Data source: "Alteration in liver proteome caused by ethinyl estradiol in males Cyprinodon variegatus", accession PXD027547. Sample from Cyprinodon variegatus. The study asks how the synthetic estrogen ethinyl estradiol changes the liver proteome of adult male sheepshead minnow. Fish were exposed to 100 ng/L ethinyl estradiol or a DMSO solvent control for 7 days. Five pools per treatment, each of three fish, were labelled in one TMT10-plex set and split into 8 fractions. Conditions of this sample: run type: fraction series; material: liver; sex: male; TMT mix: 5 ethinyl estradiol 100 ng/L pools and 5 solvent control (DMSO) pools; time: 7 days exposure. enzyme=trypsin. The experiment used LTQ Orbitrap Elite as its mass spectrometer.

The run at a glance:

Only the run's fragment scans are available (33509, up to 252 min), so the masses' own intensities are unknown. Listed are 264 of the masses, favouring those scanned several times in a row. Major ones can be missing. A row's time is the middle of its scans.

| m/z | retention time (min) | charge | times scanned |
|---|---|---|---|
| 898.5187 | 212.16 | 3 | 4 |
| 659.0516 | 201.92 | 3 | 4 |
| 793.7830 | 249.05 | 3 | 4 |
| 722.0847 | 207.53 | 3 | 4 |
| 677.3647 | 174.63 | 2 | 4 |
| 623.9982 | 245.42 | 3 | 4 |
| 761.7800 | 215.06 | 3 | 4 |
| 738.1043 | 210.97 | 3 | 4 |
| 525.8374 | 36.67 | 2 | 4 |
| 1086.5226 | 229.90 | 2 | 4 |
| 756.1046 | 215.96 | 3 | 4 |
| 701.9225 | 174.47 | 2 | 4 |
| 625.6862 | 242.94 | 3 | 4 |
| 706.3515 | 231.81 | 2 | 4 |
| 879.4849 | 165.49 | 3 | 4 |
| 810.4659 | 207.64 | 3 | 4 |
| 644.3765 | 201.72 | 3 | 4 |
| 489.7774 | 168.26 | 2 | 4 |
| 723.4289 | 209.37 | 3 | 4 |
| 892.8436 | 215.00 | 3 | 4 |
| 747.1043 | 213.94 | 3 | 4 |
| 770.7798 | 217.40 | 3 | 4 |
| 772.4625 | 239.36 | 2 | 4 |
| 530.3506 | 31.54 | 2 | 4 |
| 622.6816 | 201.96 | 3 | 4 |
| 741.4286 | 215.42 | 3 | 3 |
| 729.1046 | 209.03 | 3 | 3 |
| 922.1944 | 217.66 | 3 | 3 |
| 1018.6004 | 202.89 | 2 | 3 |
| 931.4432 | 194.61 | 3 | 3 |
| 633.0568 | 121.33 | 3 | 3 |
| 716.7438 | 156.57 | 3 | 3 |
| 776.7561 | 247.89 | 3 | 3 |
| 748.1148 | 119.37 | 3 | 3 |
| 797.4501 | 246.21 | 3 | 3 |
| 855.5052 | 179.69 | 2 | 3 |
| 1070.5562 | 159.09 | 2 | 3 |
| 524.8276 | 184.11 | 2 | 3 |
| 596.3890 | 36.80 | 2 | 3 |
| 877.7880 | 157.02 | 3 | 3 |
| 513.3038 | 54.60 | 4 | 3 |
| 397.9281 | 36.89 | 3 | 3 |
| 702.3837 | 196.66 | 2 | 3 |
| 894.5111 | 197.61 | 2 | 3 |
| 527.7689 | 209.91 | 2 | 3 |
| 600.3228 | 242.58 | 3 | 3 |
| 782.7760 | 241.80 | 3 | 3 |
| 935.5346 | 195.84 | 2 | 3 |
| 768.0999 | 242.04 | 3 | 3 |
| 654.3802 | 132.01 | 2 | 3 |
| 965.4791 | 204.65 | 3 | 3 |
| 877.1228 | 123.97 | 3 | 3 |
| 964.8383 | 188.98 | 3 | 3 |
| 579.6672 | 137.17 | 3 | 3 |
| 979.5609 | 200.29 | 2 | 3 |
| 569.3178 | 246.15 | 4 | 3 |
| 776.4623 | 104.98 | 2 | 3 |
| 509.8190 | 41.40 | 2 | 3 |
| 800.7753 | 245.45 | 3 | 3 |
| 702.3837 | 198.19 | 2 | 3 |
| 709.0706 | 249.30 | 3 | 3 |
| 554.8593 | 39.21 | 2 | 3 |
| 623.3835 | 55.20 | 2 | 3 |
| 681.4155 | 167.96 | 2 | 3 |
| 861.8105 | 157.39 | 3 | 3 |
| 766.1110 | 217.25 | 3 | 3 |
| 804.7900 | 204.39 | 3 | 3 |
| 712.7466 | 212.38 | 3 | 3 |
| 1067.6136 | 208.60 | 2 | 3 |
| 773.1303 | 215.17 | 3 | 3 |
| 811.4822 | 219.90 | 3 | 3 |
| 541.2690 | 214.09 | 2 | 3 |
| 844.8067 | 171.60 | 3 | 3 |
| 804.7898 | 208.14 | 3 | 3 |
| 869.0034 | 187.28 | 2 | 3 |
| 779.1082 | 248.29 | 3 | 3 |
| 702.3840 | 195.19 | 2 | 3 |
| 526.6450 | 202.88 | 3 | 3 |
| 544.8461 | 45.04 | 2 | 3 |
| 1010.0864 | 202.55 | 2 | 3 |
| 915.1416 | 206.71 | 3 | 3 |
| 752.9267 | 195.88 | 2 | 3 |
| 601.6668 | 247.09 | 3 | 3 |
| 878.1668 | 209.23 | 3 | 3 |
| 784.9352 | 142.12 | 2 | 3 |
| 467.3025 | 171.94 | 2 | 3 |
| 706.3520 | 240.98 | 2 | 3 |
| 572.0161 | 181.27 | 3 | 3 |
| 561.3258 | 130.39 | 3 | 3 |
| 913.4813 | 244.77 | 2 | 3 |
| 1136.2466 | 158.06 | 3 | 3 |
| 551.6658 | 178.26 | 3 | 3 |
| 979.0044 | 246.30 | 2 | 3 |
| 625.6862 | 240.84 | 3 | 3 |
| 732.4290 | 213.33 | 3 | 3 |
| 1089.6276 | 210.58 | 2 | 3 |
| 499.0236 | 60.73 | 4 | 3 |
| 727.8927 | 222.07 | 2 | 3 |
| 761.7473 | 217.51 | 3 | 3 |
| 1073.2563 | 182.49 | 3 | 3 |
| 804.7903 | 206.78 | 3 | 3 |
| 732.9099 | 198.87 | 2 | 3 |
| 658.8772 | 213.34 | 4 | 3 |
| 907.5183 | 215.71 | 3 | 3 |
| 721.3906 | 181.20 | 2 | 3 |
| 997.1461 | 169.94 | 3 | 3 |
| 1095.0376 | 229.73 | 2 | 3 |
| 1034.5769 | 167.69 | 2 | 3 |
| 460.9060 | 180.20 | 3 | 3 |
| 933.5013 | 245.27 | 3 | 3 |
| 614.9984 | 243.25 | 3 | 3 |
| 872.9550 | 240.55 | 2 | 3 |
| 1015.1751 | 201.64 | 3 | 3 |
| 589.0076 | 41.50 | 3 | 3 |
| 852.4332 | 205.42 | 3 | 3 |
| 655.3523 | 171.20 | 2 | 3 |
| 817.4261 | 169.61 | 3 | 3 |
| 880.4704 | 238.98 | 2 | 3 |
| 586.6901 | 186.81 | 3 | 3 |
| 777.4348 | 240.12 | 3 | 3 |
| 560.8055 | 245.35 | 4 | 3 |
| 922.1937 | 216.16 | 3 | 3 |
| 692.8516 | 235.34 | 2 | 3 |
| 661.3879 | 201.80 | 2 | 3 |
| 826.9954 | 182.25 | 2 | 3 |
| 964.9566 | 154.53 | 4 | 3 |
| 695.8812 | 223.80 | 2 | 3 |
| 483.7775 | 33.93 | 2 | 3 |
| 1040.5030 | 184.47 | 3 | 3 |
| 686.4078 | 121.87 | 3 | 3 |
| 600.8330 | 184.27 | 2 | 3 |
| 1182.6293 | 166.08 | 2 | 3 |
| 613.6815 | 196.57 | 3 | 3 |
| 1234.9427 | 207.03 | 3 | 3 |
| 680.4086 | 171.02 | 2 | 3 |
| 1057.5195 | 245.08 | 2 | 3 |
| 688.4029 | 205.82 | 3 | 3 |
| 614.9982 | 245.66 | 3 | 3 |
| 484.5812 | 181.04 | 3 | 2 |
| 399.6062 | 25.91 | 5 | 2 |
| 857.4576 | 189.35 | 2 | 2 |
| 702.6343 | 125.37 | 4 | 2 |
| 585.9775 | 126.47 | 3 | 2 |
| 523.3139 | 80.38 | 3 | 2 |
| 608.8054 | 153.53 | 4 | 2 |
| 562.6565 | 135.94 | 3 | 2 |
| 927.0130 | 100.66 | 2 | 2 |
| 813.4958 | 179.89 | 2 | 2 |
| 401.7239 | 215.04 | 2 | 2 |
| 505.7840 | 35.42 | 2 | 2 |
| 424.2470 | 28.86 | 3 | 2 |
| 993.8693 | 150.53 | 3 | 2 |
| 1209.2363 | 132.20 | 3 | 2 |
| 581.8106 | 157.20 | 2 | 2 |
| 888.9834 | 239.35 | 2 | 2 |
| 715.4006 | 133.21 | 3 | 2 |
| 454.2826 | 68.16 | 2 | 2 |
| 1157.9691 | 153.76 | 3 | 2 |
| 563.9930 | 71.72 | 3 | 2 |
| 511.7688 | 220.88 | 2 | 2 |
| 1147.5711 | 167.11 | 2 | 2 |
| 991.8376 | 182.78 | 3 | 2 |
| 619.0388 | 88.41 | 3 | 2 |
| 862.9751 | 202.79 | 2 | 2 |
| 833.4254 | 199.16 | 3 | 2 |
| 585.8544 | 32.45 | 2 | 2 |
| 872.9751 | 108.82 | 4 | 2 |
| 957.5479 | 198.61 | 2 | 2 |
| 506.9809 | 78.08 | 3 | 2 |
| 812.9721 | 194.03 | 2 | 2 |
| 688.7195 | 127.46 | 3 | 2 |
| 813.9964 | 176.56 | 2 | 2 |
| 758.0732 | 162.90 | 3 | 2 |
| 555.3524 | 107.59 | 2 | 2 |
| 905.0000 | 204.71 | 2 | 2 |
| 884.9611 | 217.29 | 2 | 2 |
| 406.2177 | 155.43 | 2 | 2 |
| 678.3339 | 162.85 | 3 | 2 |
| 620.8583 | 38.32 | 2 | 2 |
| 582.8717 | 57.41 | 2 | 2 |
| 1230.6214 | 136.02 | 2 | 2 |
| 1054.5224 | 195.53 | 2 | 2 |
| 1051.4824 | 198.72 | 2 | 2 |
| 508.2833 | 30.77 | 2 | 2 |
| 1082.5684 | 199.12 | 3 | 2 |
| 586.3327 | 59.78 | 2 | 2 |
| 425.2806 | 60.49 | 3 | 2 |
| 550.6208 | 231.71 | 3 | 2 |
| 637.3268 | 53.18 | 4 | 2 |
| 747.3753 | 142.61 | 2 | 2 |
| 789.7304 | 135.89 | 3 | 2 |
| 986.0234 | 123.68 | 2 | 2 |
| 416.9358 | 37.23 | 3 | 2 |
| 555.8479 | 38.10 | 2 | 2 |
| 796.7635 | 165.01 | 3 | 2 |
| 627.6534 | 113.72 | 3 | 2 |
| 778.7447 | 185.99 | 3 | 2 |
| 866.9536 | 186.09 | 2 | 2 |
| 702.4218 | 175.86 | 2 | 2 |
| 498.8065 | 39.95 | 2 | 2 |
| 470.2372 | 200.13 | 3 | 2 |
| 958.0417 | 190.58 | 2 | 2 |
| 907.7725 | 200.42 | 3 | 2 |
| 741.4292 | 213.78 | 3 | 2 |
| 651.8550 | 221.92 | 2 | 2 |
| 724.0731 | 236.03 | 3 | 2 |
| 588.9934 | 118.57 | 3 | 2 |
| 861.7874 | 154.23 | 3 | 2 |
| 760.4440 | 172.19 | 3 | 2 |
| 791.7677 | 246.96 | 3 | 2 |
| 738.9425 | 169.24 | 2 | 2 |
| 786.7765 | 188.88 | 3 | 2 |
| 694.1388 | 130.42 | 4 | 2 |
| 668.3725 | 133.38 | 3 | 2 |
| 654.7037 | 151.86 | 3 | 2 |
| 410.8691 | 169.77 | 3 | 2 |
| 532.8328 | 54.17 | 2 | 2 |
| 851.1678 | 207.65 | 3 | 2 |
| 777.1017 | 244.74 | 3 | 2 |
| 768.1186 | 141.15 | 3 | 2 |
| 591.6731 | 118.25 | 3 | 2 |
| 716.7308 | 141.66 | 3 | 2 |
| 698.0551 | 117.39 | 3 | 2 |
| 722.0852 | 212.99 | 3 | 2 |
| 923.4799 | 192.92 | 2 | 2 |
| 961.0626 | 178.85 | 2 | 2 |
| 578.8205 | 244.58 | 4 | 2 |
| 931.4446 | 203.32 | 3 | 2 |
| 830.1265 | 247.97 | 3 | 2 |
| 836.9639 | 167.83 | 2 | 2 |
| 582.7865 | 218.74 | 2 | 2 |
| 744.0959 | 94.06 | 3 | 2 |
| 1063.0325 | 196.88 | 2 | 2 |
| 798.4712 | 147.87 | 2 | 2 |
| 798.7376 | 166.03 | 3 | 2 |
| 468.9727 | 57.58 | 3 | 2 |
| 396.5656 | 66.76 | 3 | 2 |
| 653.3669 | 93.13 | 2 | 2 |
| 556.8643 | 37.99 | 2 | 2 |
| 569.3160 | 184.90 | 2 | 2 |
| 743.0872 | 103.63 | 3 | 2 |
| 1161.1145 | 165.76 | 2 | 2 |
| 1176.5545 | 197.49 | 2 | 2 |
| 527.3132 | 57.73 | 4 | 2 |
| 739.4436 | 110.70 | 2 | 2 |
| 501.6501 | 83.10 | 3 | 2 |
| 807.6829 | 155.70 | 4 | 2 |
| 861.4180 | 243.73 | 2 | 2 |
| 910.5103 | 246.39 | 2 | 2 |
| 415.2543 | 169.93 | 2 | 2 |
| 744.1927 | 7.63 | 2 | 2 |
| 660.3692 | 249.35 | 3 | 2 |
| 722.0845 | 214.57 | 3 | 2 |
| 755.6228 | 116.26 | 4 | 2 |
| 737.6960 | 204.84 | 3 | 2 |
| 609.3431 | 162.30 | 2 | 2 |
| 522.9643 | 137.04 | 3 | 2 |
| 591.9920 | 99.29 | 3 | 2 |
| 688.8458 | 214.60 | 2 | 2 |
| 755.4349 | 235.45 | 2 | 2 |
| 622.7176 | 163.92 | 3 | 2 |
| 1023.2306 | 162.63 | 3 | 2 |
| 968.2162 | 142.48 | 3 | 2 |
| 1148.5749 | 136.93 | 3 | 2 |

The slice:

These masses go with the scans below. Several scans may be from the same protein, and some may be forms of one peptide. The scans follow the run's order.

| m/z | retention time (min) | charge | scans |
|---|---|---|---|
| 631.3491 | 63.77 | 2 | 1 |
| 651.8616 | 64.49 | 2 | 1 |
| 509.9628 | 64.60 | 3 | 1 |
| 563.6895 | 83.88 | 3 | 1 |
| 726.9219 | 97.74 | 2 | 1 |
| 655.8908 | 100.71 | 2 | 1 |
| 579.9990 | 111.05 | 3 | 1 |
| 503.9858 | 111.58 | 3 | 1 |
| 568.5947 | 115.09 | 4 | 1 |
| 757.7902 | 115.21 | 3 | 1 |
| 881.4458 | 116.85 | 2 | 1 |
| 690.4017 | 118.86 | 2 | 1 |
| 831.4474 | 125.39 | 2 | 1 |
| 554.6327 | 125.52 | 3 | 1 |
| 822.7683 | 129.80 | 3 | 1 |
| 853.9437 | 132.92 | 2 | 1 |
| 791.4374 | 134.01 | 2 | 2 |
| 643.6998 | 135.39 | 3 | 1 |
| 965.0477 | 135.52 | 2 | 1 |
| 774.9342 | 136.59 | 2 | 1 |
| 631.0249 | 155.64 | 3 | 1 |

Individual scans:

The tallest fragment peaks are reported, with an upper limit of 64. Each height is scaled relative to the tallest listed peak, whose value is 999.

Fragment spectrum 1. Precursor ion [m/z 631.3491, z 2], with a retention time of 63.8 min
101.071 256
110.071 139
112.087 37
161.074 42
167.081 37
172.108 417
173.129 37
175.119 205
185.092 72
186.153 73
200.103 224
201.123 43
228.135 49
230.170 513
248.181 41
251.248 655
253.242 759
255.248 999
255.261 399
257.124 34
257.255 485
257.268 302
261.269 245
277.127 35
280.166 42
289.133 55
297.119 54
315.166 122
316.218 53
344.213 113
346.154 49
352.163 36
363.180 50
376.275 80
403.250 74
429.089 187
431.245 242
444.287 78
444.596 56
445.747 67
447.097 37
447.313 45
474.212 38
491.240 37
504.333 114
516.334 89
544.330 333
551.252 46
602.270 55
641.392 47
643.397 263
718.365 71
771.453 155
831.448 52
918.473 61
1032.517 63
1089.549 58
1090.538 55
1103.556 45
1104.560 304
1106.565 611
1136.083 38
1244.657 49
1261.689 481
Assignment: (tmt)-NSIVQQGMR
P(correct): 99%
Also possible: none close
Protein: Sodium/potassium-transporting ATPase subunit alpha (A0A3Q2FU86)
Peak annotations: {"y1": 175.119, "y3": 363.180, "y4": 491.240, "y6": 718.365, "y7": 831.448, "y8": 918.473, "b1": 344.213, "b2": 431.245, "b3": 544.330, "b4": 643.397, "b5": 771.453, "y2-17": 289.133, "y3-17": 346.154, "y4-17": 474.212, "y5-17": 602.270, "a1": 316.218, "a2": 403.250, "a3": 516.334, "precursor": 1261.689, "Q immonium": 101.071, "R-17 immonium": 112.087, "intact tag": 230.170}

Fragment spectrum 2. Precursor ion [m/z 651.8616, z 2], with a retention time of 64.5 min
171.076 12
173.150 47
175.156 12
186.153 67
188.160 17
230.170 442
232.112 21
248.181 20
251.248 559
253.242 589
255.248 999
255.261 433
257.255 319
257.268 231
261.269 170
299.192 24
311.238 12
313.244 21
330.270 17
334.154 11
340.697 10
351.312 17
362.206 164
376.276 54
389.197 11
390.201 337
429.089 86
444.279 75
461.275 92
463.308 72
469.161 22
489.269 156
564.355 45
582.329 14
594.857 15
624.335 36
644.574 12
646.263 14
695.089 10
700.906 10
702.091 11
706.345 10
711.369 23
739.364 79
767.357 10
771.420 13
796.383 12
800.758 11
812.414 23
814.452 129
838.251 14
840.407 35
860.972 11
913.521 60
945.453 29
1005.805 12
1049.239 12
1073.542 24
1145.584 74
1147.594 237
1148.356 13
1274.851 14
Assignment: (tmt)-C(cam)VYSTSK(tmt)
P(correct): 95%
Also possible: none close
Protein: Dehydrogenase/reductase SDR family member 6 (A0A3Q2CY95)
Peak annotations: {"y1": 376.276, "y2": 463.308, "y3": 564.355, "y5": 814.452, "y6": 913.521, "b1": 390.201, "b2": 489.269, "b4": 739.364, "b5": 840.407, "a1": 362.206, "a2": 461.275, "a3": 624.335, "a4": 711.369, "a5": 812.414, "intact tag": 230.170}

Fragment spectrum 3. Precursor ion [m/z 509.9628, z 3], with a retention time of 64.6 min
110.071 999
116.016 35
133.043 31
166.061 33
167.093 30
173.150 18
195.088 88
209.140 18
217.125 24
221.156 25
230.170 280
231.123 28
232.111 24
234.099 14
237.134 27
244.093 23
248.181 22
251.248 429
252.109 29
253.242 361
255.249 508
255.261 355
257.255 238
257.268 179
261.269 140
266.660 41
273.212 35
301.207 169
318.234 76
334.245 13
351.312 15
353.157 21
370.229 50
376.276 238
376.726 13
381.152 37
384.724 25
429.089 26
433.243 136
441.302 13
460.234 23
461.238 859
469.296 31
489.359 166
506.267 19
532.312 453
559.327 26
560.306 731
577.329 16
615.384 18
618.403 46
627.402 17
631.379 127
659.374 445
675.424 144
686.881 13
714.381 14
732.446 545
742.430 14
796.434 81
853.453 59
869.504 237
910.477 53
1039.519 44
Assignment: (tmt)-AC(cam)VVHGGELK(tmt)
P(correct): 99%
Also possible: none close
Protein: Sodium/potassium-transporting ATPase subunit alpha (A0A3Q2FU86)
Peak annotations: {"y1": 376.276, "y2": 489.359, "y3": 618.403, "y4": 675.424, "y5": 732.446, "y6": 869.504, "b1": 301.207, "b2": 461.238, "b3": 560.306, "b4": 659.374, "b5": 796.434, "b6": 853.453, "b7": 910.477, "b8": 1039.519, "a1": 273.212, "a2": 433.243, "a3": 532.312, "a4": 631.379, "HG-28 internal": 167.093, "HG internal": 195.088, "VH-28 internal": 209.140, "VH internal": 237.134, "GGE internal": 244.093, "HGG internal": 252.109, "HGGE internal": 381.152, "H immonium": 110.071, "C(cam) immonium": 133.043, "intact tag": 230.170}

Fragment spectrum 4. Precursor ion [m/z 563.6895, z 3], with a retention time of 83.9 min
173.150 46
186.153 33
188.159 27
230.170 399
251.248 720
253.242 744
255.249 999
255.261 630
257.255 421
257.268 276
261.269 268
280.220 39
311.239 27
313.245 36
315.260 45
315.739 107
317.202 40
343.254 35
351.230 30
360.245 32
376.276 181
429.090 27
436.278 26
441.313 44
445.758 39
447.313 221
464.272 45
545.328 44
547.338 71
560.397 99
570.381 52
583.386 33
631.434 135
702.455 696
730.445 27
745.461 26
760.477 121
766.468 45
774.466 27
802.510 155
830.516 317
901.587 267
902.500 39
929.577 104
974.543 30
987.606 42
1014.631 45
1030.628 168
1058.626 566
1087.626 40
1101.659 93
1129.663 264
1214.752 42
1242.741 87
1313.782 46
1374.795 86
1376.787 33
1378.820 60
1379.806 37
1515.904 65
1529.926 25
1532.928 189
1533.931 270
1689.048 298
Assignment: (tmt)-K(tmt)DQVEALAK(tmt)
P(correct): 99%
Also possible: none close
Protein: Dehydrogenase/reductase SDR family member 6 (A0A3Q2CY95)
Peak annotations: {"y1": 376.276, "y2": 447.313, "y3": 560.397, "y4": 631.434, "y5": 760.477, "y7": 987.606, "b2": 702.455, "b3": 830.516, "b4": 929.577, "b5": 1058.626, "b6": 1129.663, "b7": 1242.741, "b8": 1313.782, "a4": 901.587, "a5": 1030.628, "a7": 1214.752, "precursor": 1689.048, "intact tag": 230.170}

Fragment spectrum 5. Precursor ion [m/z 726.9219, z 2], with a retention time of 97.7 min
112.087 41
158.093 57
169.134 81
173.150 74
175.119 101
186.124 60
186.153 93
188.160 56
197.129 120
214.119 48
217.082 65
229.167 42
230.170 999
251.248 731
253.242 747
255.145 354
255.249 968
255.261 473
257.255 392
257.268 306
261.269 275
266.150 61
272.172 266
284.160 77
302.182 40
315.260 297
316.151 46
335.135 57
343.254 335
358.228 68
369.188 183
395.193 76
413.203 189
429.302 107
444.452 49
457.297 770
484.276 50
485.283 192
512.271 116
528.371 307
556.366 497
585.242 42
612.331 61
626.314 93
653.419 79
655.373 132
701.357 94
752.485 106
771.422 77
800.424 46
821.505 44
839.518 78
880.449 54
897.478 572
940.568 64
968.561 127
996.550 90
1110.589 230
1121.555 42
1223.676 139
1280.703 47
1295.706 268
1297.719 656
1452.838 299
Assignment: (tmt)-LNVPVSEVNPR
P(correct): 99%
Also possible: none close
Protein: Sodium/potassium-transporting ATPase subunit alpha (A0A3Q2FU86)
Peak annotations: {"y1": 175.119, "y2": 272.172, "y4": 485.283, "y6": 701.357, "y7": 800.424, "y8": 897.478, "y9": 996.550, "y10": 1110.589, "b1": 343.254, "b2": 457.297, "b3": 556.366, "b4": 653.419, "b5": 752.485, "b6": 839.518, "b7": 968.561, "y1-17": 158.093, "y2-17": 255.145, "y3-17": 369.188, "y8-17": 880.449, "b6-18": 821.505, "a1": 315.260, "a2": 429.302, "a3": 528.371, "a7": 940.568, "precursor": 1452.838, "PVS-18 internal": 266.150, "PVS internal": 284.160, "VSE internal": 316.151, "PVSE internal": 413.203, "PVSEV internal": 512.271, "PVSEVN internal": 626.314, "R-17 immonium": 112.087, "intact tag": 230.170}

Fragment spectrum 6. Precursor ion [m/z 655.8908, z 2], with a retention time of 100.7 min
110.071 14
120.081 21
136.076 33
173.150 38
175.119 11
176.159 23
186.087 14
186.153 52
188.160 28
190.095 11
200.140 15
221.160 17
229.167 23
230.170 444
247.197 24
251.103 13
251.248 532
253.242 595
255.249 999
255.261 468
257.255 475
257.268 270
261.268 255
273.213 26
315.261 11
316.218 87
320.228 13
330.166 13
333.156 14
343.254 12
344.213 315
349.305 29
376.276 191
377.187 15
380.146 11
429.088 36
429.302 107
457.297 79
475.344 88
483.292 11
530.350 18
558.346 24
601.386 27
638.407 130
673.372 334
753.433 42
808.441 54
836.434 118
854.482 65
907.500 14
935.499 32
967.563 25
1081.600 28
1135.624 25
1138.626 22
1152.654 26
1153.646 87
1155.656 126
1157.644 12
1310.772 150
Assignment: (tmt)-NITDYVK(tmt)
P(correct): 99%
Also possible: none close
Protein: H/ACA ribonucleoprotein complex subunit DKC1 (A0A3Q2CS30)
Peak annotations: {"y1": 376.276, "y2": 475.344, "y3": 638.407, "y4": 753.433, "y5": 854.482, "y6": 967.563, "b1": 344.213, "b2": 457.297, "b3": 558.346, "b4": 673.372, "b5": 836.434, "b6": 935.499, "a1": 316.218, "a2": 429.302, "a3": 530.350, "a5": 808.441, "precursor": 1310.772, "ITD internal": 330.166, "TDY internal": 380.146, "Y immonium": 136.076, "intact tag": 230.170}

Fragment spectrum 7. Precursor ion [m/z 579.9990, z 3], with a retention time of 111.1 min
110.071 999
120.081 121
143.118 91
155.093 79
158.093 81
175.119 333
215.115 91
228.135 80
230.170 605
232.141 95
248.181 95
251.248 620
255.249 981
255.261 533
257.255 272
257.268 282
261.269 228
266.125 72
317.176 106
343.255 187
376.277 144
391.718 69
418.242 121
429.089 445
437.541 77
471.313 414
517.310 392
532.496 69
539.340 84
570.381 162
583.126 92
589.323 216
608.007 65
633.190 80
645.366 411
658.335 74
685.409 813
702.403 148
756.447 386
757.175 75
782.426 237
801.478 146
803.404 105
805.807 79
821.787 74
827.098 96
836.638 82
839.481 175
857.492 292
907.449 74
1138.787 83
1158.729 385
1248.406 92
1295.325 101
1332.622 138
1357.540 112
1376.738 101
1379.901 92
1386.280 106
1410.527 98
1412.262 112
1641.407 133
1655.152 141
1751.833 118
Assignment: (tmt)-LGAVDATVHQVVSGR
P(correct): 99%
Also possible: none close
Protein: Protein disulfide-isomerase A6 (A0A3Q2C8E9)
Peak annotations: {"y1": 175.119, "y2": 232.141, "y4": 418.242, "y5": 517.310, "y6": 645.366, "y7": 782.426, "y7^2": 391.718, "b1": 343.255, "b3": 471.313, "b4": 570.381, "b5": 685.409, "b6": 756.447, "b7": 857.492, "y1-17": 158.093, "y2-17": 215.115, "b7-18": 839.481, "GAV internal": 228.135, "H immonium": 110.071, "intact tag": 230.170}

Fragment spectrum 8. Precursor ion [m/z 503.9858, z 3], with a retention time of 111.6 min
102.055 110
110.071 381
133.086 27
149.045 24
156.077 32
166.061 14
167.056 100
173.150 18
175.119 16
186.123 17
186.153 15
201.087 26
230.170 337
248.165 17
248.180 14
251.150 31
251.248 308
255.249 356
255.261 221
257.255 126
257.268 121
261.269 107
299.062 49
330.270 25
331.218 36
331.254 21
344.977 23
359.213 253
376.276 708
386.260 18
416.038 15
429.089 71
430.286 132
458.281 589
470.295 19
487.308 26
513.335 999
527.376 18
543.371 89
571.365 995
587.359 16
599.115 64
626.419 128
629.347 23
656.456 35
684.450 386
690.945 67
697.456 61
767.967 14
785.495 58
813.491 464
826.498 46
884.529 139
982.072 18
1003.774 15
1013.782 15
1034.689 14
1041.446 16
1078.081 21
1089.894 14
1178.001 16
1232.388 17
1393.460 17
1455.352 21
Assignment: (tmt)-EVLIEALHK(tmt)
P(correct): 99%
Also possible: none close
Protein: von Willebrand factor A domain-containing protein 8 (A0A3Q2E0A9)
Peak annotations: {"y1": 376.276, "y2": 513.335, "y3": 626.419, "y4": 697.456, "y5": 826.498, "y6^2": 470.295, "b1": 359.213, "b2": 458.281, "b3": 571.365, "b4": 684.450, "b5": 813.491, "b6": 884.529, "a1": 331.218, "a2": 430.286, "a3": 543.371, "a4": 656.456, "a5": 785.495, "EA internal": 201.087, "LH internal": 251.150, "E immonium": 102.055, "H immonium": 110.071, "intact tag": 230.170}

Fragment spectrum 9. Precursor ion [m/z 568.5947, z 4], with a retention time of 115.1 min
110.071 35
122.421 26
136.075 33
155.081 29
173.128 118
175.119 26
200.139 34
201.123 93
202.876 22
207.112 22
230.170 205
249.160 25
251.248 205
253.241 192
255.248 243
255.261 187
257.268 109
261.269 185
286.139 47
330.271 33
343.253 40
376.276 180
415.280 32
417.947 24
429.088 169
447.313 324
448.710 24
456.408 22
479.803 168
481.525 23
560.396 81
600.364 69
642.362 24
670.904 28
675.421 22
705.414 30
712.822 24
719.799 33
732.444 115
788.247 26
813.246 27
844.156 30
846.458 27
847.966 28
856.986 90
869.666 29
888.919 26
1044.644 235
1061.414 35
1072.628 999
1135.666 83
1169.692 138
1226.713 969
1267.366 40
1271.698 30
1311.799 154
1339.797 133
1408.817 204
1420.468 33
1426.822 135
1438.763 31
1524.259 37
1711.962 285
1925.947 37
Assignment: (tmt)-IK(tmt)EENPGISIGDIAK(tmt)
P(correct): 99%
Also possible: none close
Protein: High mobility group protein B2 (A0A3Q2DWK4)
Peak annotations: {"y1": 376.276, "y2": 447.313, "y3": 560.396, "y4": 675.421, "y5": 732.444, "y10^2": 600.364, "b1": 343.253, "b3^2": 415.280, "b4^2": 479.803, "b6": 1169.692, "b7": 1226.713, "b8": 1339.797, "b9": 1426.822, "b12": 1711.962, "b9-18": 1408.817, "b12-17^2": 847.966, "a8": 1311.799, "PG internal": 155.081, "IS-28 internal": 173.128, "IS internal": 201.123, "IGD internal": 286.139, "intact tag": 230.170}

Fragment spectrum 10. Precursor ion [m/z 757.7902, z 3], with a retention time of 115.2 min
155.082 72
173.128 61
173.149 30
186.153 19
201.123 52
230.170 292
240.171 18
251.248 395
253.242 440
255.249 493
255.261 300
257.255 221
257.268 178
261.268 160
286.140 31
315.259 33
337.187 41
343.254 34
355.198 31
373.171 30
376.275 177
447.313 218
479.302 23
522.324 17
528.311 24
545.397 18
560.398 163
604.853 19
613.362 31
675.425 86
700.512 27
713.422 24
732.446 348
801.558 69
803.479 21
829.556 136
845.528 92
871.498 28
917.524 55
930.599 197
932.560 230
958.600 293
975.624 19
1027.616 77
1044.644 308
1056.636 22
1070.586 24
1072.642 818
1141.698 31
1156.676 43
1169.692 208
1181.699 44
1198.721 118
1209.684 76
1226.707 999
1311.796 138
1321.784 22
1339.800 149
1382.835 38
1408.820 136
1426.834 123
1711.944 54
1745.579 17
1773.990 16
Same neutral mass as scan 9, at another charge and at about the same time. Shared peaks include scan 9's b7, b8, b9, y1, y2, y3, y4 and y5.
Assignment: (tmt)-IK(tmt)EENPGISIGDIAK(tmt)
P(correct): 99%
Also possible: none close
Protein: High mobility group protein B2 (A0A3Q2DWK4)
Peak annotations: {"y1": 376.275, "y2": 447.313, "y3": 560.398, "y4": 675.425, "y5": 732.446, "y6": 845.528, "y7": 932.560, "b1": 343.254, "b2": 700.512, "b3": 829.556, "b4": 958.600, "b5": 1072.642, "b6": 1169.692, "b7": 1226.707, "b8": 1339.800, "b9": 1426.834, "y10-18": 1181.699, "b5-17^2": 528.311, "b7-17": 1209.684, "b7-18^2": 604.853, "b8-18": 1321.784, "b9-18": 1408.820, "a1": 315.259, "a3": 801.558, "a4": 930.599, "a5": 1044.644, "a6": 1141.698, "a7": 1198.721, "a8": 1311.796, "PG internal": 155.082, "IS-28 internal": 173.128, "IS internal": 201.123, "IGD internal": 286.140, "PGIS internal": 355.198, "SIGD internal": 373.171, "intact tag": 230.170}

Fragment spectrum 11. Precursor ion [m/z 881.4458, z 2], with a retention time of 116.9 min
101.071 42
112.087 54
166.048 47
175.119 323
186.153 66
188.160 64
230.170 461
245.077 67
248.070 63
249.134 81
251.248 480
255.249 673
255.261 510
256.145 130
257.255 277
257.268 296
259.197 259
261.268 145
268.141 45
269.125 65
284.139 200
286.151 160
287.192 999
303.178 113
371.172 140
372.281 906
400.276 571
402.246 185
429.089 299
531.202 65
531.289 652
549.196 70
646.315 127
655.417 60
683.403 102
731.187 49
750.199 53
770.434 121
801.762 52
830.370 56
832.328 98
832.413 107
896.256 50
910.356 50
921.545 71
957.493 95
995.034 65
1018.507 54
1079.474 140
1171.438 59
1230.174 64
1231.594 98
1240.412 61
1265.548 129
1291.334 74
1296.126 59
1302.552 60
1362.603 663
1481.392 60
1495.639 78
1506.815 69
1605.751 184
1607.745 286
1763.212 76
Assignment: (tmt)-GLPWSC(cam)SVDEVQR
P(correct): 99%
Also possible: none close
Protein: Heterogeneous nuclear ribonucleoprotein H1 (A0A3Q2D067)
Peak annotations: {"y1": 175.119, "y2": 303.178, "y3": 402.246, "y4": 531.289, "y5": 646.315, "y7": 832.413, "y9": 1079.474, "y10": 1265.548, "y11": 1362.603, "b1": 287.192, "b2": 400.276, "b4": 683.403, "b5": 770.434, "b9": 1231.594, "y2-17": 286.151, "a1": 259.197, "a2": 372.281, "DE internal": 245.077, "SC(cam) internal": 248.070, "PW-28 internal": 256.145, "PW internal": 284.139, "PWS internal": 371.172, "PWSC(cam) internal": 531.202, "Q immonium": 101.071, "R-17 immonium": 112.087, "intact tag": 230.170}

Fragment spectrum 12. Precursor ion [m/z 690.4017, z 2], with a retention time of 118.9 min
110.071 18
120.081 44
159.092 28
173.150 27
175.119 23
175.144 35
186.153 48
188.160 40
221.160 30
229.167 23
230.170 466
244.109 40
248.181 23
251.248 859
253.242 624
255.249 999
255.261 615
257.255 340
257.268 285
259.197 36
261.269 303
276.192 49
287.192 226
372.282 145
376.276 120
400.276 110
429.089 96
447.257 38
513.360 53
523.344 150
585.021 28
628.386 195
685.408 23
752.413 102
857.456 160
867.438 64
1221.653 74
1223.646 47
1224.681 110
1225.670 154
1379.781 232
Assignment: (tmt)-GLLDGGDFK(tmt)
P(correct): 99%
Also possible: none close
Protein: Keratin 18b (A0A3Q2G5H7) (or a close relative)
Peak annotations: {"y1": 376.276, "y2": 523.344, "y5": 752.413, "y6": 867.438, "b1": 287.192, "b2": 400.276, "b3": 513.360, "b4": 628.386, "b5": 685.408, "b7": 857.456, "a1": 259.197, "a2": 372.282, "F immonium": 120.081, "intact tag": 230.170}

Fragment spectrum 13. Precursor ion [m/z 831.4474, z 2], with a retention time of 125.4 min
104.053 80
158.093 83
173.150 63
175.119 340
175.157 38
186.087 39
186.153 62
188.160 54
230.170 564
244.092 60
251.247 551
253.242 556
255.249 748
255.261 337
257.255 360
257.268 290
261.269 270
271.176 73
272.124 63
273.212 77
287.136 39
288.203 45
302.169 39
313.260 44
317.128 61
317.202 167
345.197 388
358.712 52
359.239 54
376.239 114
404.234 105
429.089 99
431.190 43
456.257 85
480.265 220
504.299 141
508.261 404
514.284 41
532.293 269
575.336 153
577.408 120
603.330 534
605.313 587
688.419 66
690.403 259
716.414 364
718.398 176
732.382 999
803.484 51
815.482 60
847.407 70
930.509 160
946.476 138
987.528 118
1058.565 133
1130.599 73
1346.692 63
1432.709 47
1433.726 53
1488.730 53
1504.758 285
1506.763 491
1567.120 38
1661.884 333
Assignment: (tmt)-SSQAIVDGAMNALR
P(correct): 99%
Also possible: none close
Protein: Protein disulfide-isomerase A6 (A0A3Q2C8E9)
Peak annotations: {"y1": 175.119, "y2": 288.203, "y3": 359.239, "y7": 732.382, "y8": 847.407, "y9": 946.476, "y11": 1130.599, "b1": 317.202, "b2": 404.234, "b3": 532.293, "b4": 603.330, "b5": 716.414, "b6": 815.482, "b7": 930.509, "b8": 987.528, "b9": 1058.565, "y1-17": 158.093, "y2-17": 271.176, "y4-17": 456.257, "b3-18": 514.284, "a2": 376.239, "a3": 504.299, "a4": 575.336, "a5": 688.419, "precursor": 1661.884, "DGA internal": 244.092, "VDG internal": 272.124, "SQA internal": 287.136, "AMN internal": 317.128, "M immonium": 104.053, "intact tag": 230.170}

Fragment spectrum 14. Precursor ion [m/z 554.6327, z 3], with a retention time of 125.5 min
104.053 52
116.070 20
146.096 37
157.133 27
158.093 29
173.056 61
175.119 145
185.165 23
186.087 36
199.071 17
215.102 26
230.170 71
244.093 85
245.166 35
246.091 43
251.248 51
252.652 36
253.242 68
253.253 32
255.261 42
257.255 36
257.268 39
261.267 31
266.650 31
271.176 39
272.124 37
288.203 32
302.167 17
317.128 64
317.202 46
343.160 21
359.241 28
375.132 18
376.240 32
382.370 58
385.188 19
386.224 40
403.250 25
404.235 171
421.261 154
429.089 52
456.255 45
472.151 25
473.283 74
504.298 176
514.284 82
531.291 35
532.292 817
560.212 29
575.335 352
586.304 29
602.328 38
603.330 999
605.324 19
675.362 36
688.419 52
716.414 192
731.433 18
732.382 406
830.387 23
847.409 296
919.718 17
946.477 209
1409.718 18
Same neutral mass as scan 13, in a different charge state and at about the same time. The peaks in common include scan 13's b4, b5, y1, y2, y3, y7, y8 and y9.
Assignment: (tmt)-SSQAIVDGAMNALR
P(correct): 99%
Also possible: none close
Protein: Protein disulfide-isomerase A6 (A0A3Q2C8E9)
Peak annotations: {"y1": 175.119, "y2": 288.203, "y3": 359.241, "y4": 473.283, "y6": 675.362, "y7": 732.382, "y8": 847.409, "y9": 946.477, "b1": 317.202, "b2": 404.235, "b3": 532.292, "b4": 603.330, "b5": 716.414, "y1-17": 158.093, "y2-17": 271.176, "y4-17": 456.255, "y8-17": 830.387, "b2-18": 386.224, "b3-18": 514.284, "b4-17": 586.304, "a2": 376.240, "a3": 504.298, "a4": 575.335, "a5": 688.419, "DG internal": 173.056, "NA internal": 186.087, "VD internal": 215.102, "DGA internal": 244.093, "MN internal": 246.091, "VDG internal": 272.124, "AMN internal": 317.128, "VDGA internal": 343.160, "DGAM internal": 375.132, "M immonium": 104.053, "intact tag": 230.170}

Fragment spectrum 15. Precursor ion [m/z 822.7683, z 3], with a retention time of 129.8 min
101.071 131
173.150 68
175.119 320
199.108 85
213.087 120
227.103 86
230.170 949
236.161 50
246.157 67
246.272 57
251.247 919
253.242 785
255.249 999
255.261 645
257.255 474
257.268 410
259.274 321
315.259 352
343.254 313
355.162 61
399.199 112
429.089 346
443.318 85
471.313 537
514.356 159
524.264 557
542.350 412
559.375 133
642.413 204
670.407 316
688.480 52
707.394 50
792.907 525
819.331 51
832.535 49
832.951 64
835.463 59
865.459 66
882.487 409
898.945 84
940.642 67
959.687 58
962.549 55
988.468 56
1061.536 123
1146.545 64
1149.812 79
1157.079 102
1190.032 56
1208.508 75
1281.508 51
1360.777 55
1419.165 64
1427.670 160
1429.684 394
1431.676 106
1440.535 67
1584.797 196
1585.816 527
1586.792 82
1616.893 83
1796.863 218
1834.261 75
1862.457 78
Assignment: (tmt)-IQAQPDPEQAYK(tmt)DFMAR
P(correct): 99%
Also possible: none close
Protein: Dehydrogenase/reductase SDR family member 6 (A0A3Q2CY95)
Peak annotations: {"y1": 175.119, "y2": 246.157, "y4": 524.264, "y11": 1584.797, "y11^2": 792.907, "y13^2": 898.945, "b1": 343.254, "b2": 471.313, "b3": 542.350, "b4": 670.407, "b6": 882.487, "b6-17": 865.459, "a1": 315.259, "a2": 443.318, "a3": 514.356, "a4": 642.413, "PEQ internal": 355.162, "AYK(tmt)D internal": 707.394, "Q immonium": 101.071, "intact tag": 230.170}

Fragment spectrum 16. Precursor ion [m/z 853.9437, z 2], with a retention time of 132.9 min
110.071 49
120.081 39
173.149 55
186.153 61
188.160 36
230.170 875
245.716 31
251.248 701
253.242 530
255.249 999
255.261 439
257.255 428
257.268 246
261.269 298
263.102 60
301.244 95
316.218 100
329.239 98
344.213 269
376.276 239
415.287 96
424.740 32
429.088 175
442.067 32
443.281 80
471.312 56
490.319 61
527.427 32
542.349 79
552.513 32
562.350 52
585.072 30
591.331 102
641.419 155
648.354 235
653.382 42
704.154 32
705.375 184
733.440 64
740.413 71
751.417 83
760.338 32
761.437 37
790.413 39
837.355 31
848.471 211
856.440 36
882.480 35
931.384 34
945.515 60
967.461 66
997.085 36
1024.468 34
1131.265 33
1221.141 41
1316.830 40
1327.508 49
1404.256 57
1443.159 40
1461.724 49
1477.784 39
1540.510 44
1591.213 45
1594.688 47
Assignment: (tmt)-NVFDFDSYNK(tmt)
P(correct): 99%
Also possible: none close
Protein: von Willebrand factor A domain-containing protein 8 (A0A3Q2E0A9)
Peak annotations: {"y1": 376.276, "y2": 490.319, "y3": 653.382, "y4": 740.413, "b1": 344.213, "b2": 443.281, "b4": 705.375, "a1": 316.218, "a2": 415.287, "a3": 562.350, "F immonium": 120.081, "intact tag": 230.170}
Likely co-fragmented peptide: (tmt)-VFDGIPPPYDK(tmt), 2+, precursor 853.48. Ions: b3 591.331, b4 648.354, y4 751.417, b5 761.437, y5 848.471

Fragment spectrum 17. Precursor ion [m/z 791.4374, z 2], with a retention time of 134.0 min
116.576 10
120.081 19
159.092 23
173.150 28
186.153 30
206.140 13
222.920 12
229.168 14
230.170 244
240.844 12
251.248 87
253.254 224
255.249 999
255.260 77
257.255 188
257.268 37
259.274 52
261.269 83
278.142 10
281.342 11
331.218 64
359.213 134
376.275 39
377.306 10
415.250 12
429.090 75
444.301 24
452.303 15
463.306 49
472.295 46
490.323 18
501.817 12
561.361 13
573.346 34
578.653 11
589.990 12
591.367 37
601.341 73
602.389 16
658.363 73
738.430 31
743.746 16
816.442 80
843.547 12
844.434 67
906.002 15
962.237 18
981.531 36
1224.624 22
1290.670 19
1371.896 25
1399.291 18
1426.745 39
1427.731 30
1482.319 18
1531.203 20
Assignment: (tmt)-ELEGWFQSK(tmt)
P(correct): 99%
Also possible: none close
Protein: Keratin, type I cytoskeletal 13-like (A0A3Q2CWI0) (or a close relative)
Peak annotations: {"y1": 376.275, "y2": 463.306, "y3": 591.367, "y4": 738.430, "y6": 981.531, "b1": 359.213, "b2": 472.295, "b3": 601.341, "b4": 658.363, "b5": 844.434, "a1": 331.218, "a2": 444.301, "a3": 573.346, "a5": 816.442, "F immonium": 120.081, "W immonium": 159.092, "intact tag": 230.170}

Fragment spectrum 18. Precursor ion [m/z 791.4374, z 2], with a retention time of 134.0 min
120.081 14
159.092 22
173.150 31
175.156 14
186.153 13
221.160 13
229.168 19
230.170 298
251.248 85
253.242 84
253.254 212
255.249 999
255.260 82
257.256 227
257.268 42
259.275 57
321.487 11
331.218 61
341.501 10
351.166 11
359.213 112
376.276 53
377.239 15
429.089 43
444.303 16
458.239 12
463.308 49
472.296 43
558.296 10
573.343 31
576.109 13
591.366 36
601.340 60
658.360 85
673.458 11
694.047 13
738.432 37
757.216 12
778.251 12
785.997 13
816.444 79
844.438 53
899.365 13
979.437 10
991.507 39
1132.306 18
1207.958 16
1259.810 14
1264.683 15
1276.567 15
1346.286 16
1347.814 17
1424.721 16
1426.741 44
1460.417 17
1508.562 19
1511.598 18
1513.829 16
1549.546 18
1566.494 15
Same precursor as scan 17 and at about the same time. Recurring here: scan 17's b2, b3, b4, b5, y1, y2, y3 and y4.
Assignment: (tmt)-ELEGWFQSK(tmt)
P(correct): 99%
Also possible: none close
Protein: Keratin, type I cytoskeletal 13-like (A0A3Q2CWI0) (or a close relative)
Peak annotations: {"y1": 376.276, "y2": 463.308, "y3": 591.366, "y4": 738.432, "b1": 359.213, "b2": 472.296, "b3": 601.340, "b4": 658.360, "b5": 844.438, "b6": 991.507, "a1": 331.218, "a2": 444.303, "a3": 573.343, "a5": 816.444, "F immonium": 120.081, "W immonium": 159.092, "intact tag": 230.170}

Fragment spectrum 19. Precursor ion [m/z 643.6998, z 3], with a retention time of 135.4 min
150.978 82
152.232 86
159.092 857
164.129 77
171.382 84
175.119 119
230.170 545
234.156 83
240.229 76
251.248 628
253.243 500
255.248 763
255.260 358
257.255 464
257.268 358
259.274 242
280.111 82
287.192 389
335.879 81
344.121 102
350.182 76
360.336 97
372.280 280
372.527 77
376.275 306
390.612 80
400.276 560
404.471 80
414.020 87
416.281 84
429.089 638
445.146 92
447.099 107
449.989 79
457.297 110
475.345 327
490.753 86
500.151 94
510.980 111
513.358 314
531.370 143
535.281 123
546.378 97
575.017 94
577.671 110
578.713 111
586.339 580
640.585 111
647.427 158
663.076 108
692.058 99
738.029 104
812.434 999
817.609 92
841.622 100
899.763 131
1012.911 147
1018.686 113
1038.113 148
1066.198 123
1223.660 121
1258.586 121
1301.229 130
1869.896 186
Assignment: (tmt)-NLEPEWAAAATAVK(tmt)
P(correct): 99%
Also possible: none close
Protein: Protein disulfide-isomerase A6 (A0A3Q2C8E9)
Peak annotations: {"y1": 376.275, "y2": 475.345, "y3": 546.378, "y4": 647.427, "b2": 457.297, "b3": 586.339, "b5": 812.434, "W immonium": 159.092, "intact tag": 230.170}

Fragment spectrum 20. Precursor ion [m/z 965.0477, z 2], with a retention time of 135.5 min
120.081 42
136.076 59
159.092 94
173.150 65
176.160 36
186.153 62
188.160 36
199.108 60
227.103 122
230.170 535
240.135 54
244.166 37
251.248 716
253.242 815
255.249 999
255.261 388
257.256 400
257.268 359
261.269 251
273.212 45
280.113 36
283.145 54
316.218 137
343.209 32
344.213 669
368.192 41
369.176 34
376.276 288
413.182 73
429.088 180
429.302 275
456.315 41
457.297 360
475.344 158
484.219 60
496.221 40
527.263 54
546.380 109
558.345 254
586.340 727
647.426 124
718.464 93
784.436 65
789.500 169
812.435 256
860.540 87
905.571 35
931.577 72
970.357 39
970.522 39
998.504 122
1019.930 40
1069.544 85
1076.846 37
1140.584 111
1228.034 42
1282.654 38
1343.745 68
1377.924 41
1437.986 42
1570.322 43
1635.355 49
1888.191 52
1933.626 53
Same neutral mass as scan 19, at another charge and at about the same time. Shared peaks include that scan's b2, b3, b5, y1, y2, y3 and y4.
Assignment: (tmt)-NLEPEWAAAATAVK(tmt)
P(correct): 99%
Also possible: none close
Protein: Protein disulfide-isomerase A6 (A0A3Q2C8E9)
Peak annotations: {"y1": 376.276, "y2": 475.344, "y3": 546.380, "y4": 647.426, "y5": 718.464, "y6": 789.500, "y7": 860.540, "y8": 931.577, "y11": 1343.745, "b1": 344.213, "b2": 457.297, "b3": 586.340, "b5": 812.435, "b6": 998.504, "b7": 1069.544, "b8": 1140.584, "b10": 1282.654, "y13-18^2": 784.436, "a1": 316.218, "a2": 429.302, "a3": 558.345, "a6": 970.522, "EP-28 internal": 199.108, "EP internal": 227.103, "PEW internal": 413.182, "PEWA internal": 484.219, "W immonium": 159.092, "intact tag": 230.170}

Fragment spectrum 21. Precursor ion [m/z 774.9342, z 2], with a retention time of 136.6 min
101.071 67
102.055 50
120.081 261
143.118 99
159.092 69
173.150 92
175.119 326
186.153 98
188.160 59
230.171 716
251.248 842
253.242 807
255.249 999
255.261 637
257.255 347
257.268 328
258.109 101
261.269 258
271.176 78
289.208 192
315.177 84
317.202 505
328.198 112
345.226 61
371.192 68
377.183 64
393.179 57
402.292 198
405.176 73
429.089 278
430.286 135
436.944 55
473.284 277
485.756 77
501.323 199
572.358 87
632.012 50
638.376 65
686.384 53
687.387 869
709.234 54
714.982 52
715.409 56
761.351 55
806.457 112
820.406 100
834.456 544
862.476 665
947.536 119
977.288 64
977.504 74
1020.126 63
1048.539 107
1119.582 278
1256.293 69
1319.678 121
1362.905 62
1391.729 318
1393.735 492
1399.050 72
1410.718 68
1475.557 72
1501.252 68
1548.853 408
Assignment: (tmt)-SIAADFIEQGIR
P(correct): 99%
Also possible: none close
Protein: Dehydrogenase/reductase SDR family member 6 (A0A3Q2CY95)
Peak annotations: {"y1": 175.119, "y3": 345.226, "y4": 473.284, "y6": 715.409, "y7": 862.476, "y8": 977.504, "y9": 1048.539, "y10": 1119.582, "b1": 317.202, "b2": 430.286, "b3": 501.323, "b4": 572.358, "b5": 687.387, "b6": 834.456, "b7": 947.536, "y2-17": 271.176, "y3-17": 328.198, "a1": 289.208, "a2": 402.292, "a6": 806.457, "precursor": 1548.853, "AAD internal": 258.109, "IEQ internal": 371.192, "AADF internal": 405.176, "Q immonium": 101.071, "E immonium": 102.055, "F immonium": 120.081, "intact tag": 230.171}

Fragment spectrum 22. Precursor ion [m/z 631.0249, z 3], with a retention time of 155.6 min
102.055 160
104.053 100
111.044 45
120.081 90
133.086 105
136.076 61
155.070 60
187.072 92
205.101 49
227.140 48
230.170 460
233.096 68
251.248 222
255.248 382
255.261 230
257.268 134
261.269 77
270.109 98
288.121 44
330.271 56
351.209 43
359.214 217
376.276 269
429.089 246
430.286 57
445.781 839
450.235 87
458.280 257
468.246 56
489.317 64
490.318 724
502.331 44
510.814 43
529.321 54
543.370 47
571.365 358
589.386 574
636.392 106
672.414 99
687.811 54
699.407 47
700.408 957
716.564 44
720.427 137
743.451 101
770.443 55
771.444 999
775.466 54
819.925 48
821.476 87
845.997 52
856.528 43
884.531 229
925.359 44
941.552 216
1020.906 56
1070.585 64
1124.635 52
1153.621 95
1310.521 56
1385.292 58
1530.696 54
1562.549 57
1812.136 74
Assignment: (tmt)-EVLEALGETMVNK(tmt)
P(correct): 99%
Also possible: none close
Protein: ABC transporter domain-containing protein (A0A3Q2DTS6)
Peak annotations: {"y1": 376.276, "y2": 490.318, "y3": 589.386, "y4": 720.427, "y5": 821.476, "b1": 359.214, "b2": 458.280, "b3": 571.365, "b4": 700.408, "b5": 771.444, "b6": 884.531, "b7": 941.552, "b8": 1070.585, "b9-18": 1153.621, "a2": 430.286, "a3": 543.370, "a4": 672.414, "a5": 743.451, "a6": 856.528, "GE internal": 187.072, "TM-28 internal": 205.101, "TM internal": 233.096, "GET-18 internal": 270.109, "GET internal": 288.121, "E immonium": 102.055, "M immonium": 104.053, "intact tag": 230.170}

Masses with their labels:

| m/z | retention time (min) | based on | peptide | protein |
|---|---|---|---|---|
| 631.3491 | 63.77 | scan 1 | (tmt)-NSIVQQGMR | Sodium/potassium-transporting ATPase subunit alpha (A0A3Q2FU86) |
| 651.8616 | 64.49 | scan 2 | (tmt)-C(cam)VYSTSK(tmt) | Dehydrogenase/reductase SDR family member 6 (A0A3Q2CY95) |
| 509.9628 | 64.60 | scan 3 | (tmt)-AC(cam)VVHGGELK(tmt) | Sodium/potassium-transporting ATPase subunit alpha (A0A3Q2FU86) |
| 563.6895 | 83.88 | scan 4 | (tmt)-K(tmt)DQVEALAK(tmt) | Dehydrogenase/reductase SDR family member 6 (A0A3Q2CY95) |
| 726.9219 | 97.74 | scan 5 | (tmt)-LNVPVSEVNPR | Sodium/potassium-transporting ATPase subunit alpha (A0A3Q2FU86) |
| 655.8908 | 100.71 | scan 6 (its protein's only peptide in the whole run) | (tmt)-NITDYVK(tmt) | H/ACA ribonucleoprotein complex subunit DKC1 (A0A3Q2CS30) (rests on one peptide) |
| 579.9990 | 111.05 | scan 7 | (tmt)-LGAVDATVHQVVSGR | Protein disulfide-isomerase A6 (A0A3Q2C8E9) |
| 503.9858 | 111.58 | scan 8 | (tmt)-EVLIEALHK(tmt) | von Willebrand factor A domain-containing protein 8 (A0A3Q2E0A9) |
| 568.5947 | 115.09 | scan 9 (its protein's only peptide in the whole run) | (tmt)-IK(tmt)EENPGISIGDIAK(tmt) | High mobility group protein B2 (A0A3Q2DWK4) (rests on one peptide) |
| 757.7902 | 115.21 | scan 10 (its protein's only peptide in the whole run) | (tmt)-IK(tmt)EENPGISIGDIAK(tmt) | High mobility group protein B2 (A0A3Q2DWK4) (rests on one peptide) |
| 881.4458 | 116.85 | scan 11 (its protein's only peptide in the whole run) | (tmt)-GLPWSC(cam)SVDEVQR | Heterogeneous nuclear ribonucleoprotein H1 (A0A3Q2D067) (rests on one peptide) |
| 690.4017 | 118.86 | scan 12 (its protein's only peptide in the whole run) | (tmt)-GLLDGGDFK(tmt) | Keratin 18b (A0A3Q2G5H7) (or a close relative) (rests on one peptide) |
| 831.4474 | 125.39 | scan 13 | (tmt)-SSQAIVDGAMNALR | Protein disulfide-isomerase A6 (A0A3Q2C8E9) |
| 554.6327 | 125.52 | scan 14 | (tmt)-SSQAIVDGAMNALR | Protein disulfide-isomerase A6 (A0A3Q2C8E9) |
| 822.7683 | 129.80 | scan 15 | (tmt)-IQAQPDPEQAYK(tmt)DFMAR | Dehydrogenase/reductase SDR family member 6 (A0A3Q2CY95) |
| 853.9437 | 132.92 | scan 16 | (tmt)-NVFDFDSYNK(tmt) | von Willebrand factor A domain-containing protein 8 (A0A3Q2E0A9) |
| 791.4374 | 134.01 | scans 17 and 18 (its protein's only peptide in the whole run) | (tmt)-ELEGWFQSK(tmt) | Keratin, type I cytoskeletal 13-like (A0A3Q2CWI0) (or a close relative) (rests on one peptide) |
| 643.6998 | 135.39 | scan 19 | (tmt)-NLEPEWAAAATAVK(tmt) | Protein disulfide-isomerase A6 (A0A3Q2C8E9) |
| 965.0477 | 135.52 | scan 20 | (tmt)-NLEPEWAAAATAVK(tmt) | Protein disulfide-isomerase A6 (A0A3Q2C8E9) |
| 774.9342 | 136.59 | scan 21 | (tmt)-SIAADFIEQGIR | Dehydrogenase/reductase SDR family member 6 (A0A3Q2CY95) |
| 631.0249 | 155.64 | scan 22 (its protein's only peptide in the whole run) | (tmt)-EVLEALGETMVNK(tmt) | ABC transporter domain-containing protein (A0A3Q2DTS6) (rests on one peptide) |

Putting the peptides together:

- Scans 1, 3 and 5: 3 peptides of Sodium/potassium-transporting ATPase subunit alpha (A0A3Q2FU86). These scans cover residues 553-563, 567-576 and 847-855 of its 928 residues.
- Scans 2, 4, 15 and 21: 4 peptides of Dehydrogenase/reductase SDR family member 6 (A0A3Q2CY95). These scans cover residues 62-70, 145-151, 160-171 and 189-205 of its 245 residues.
- Scans 7, 13, 14, 19 and 20: 3 peptides of Protein disulfide-isomerase A6 (A0A3Q2C8E9). These scans cover residues 119-132, 194-207 and 216-230 of its 440 residues.
- Scans 8 and 16: 2 peptides of von Willebrand factor A domain-containing protein 8 (A0A3Q2E0A9). These scans cover residues 922-931 and 935-943 of its 1751 residues.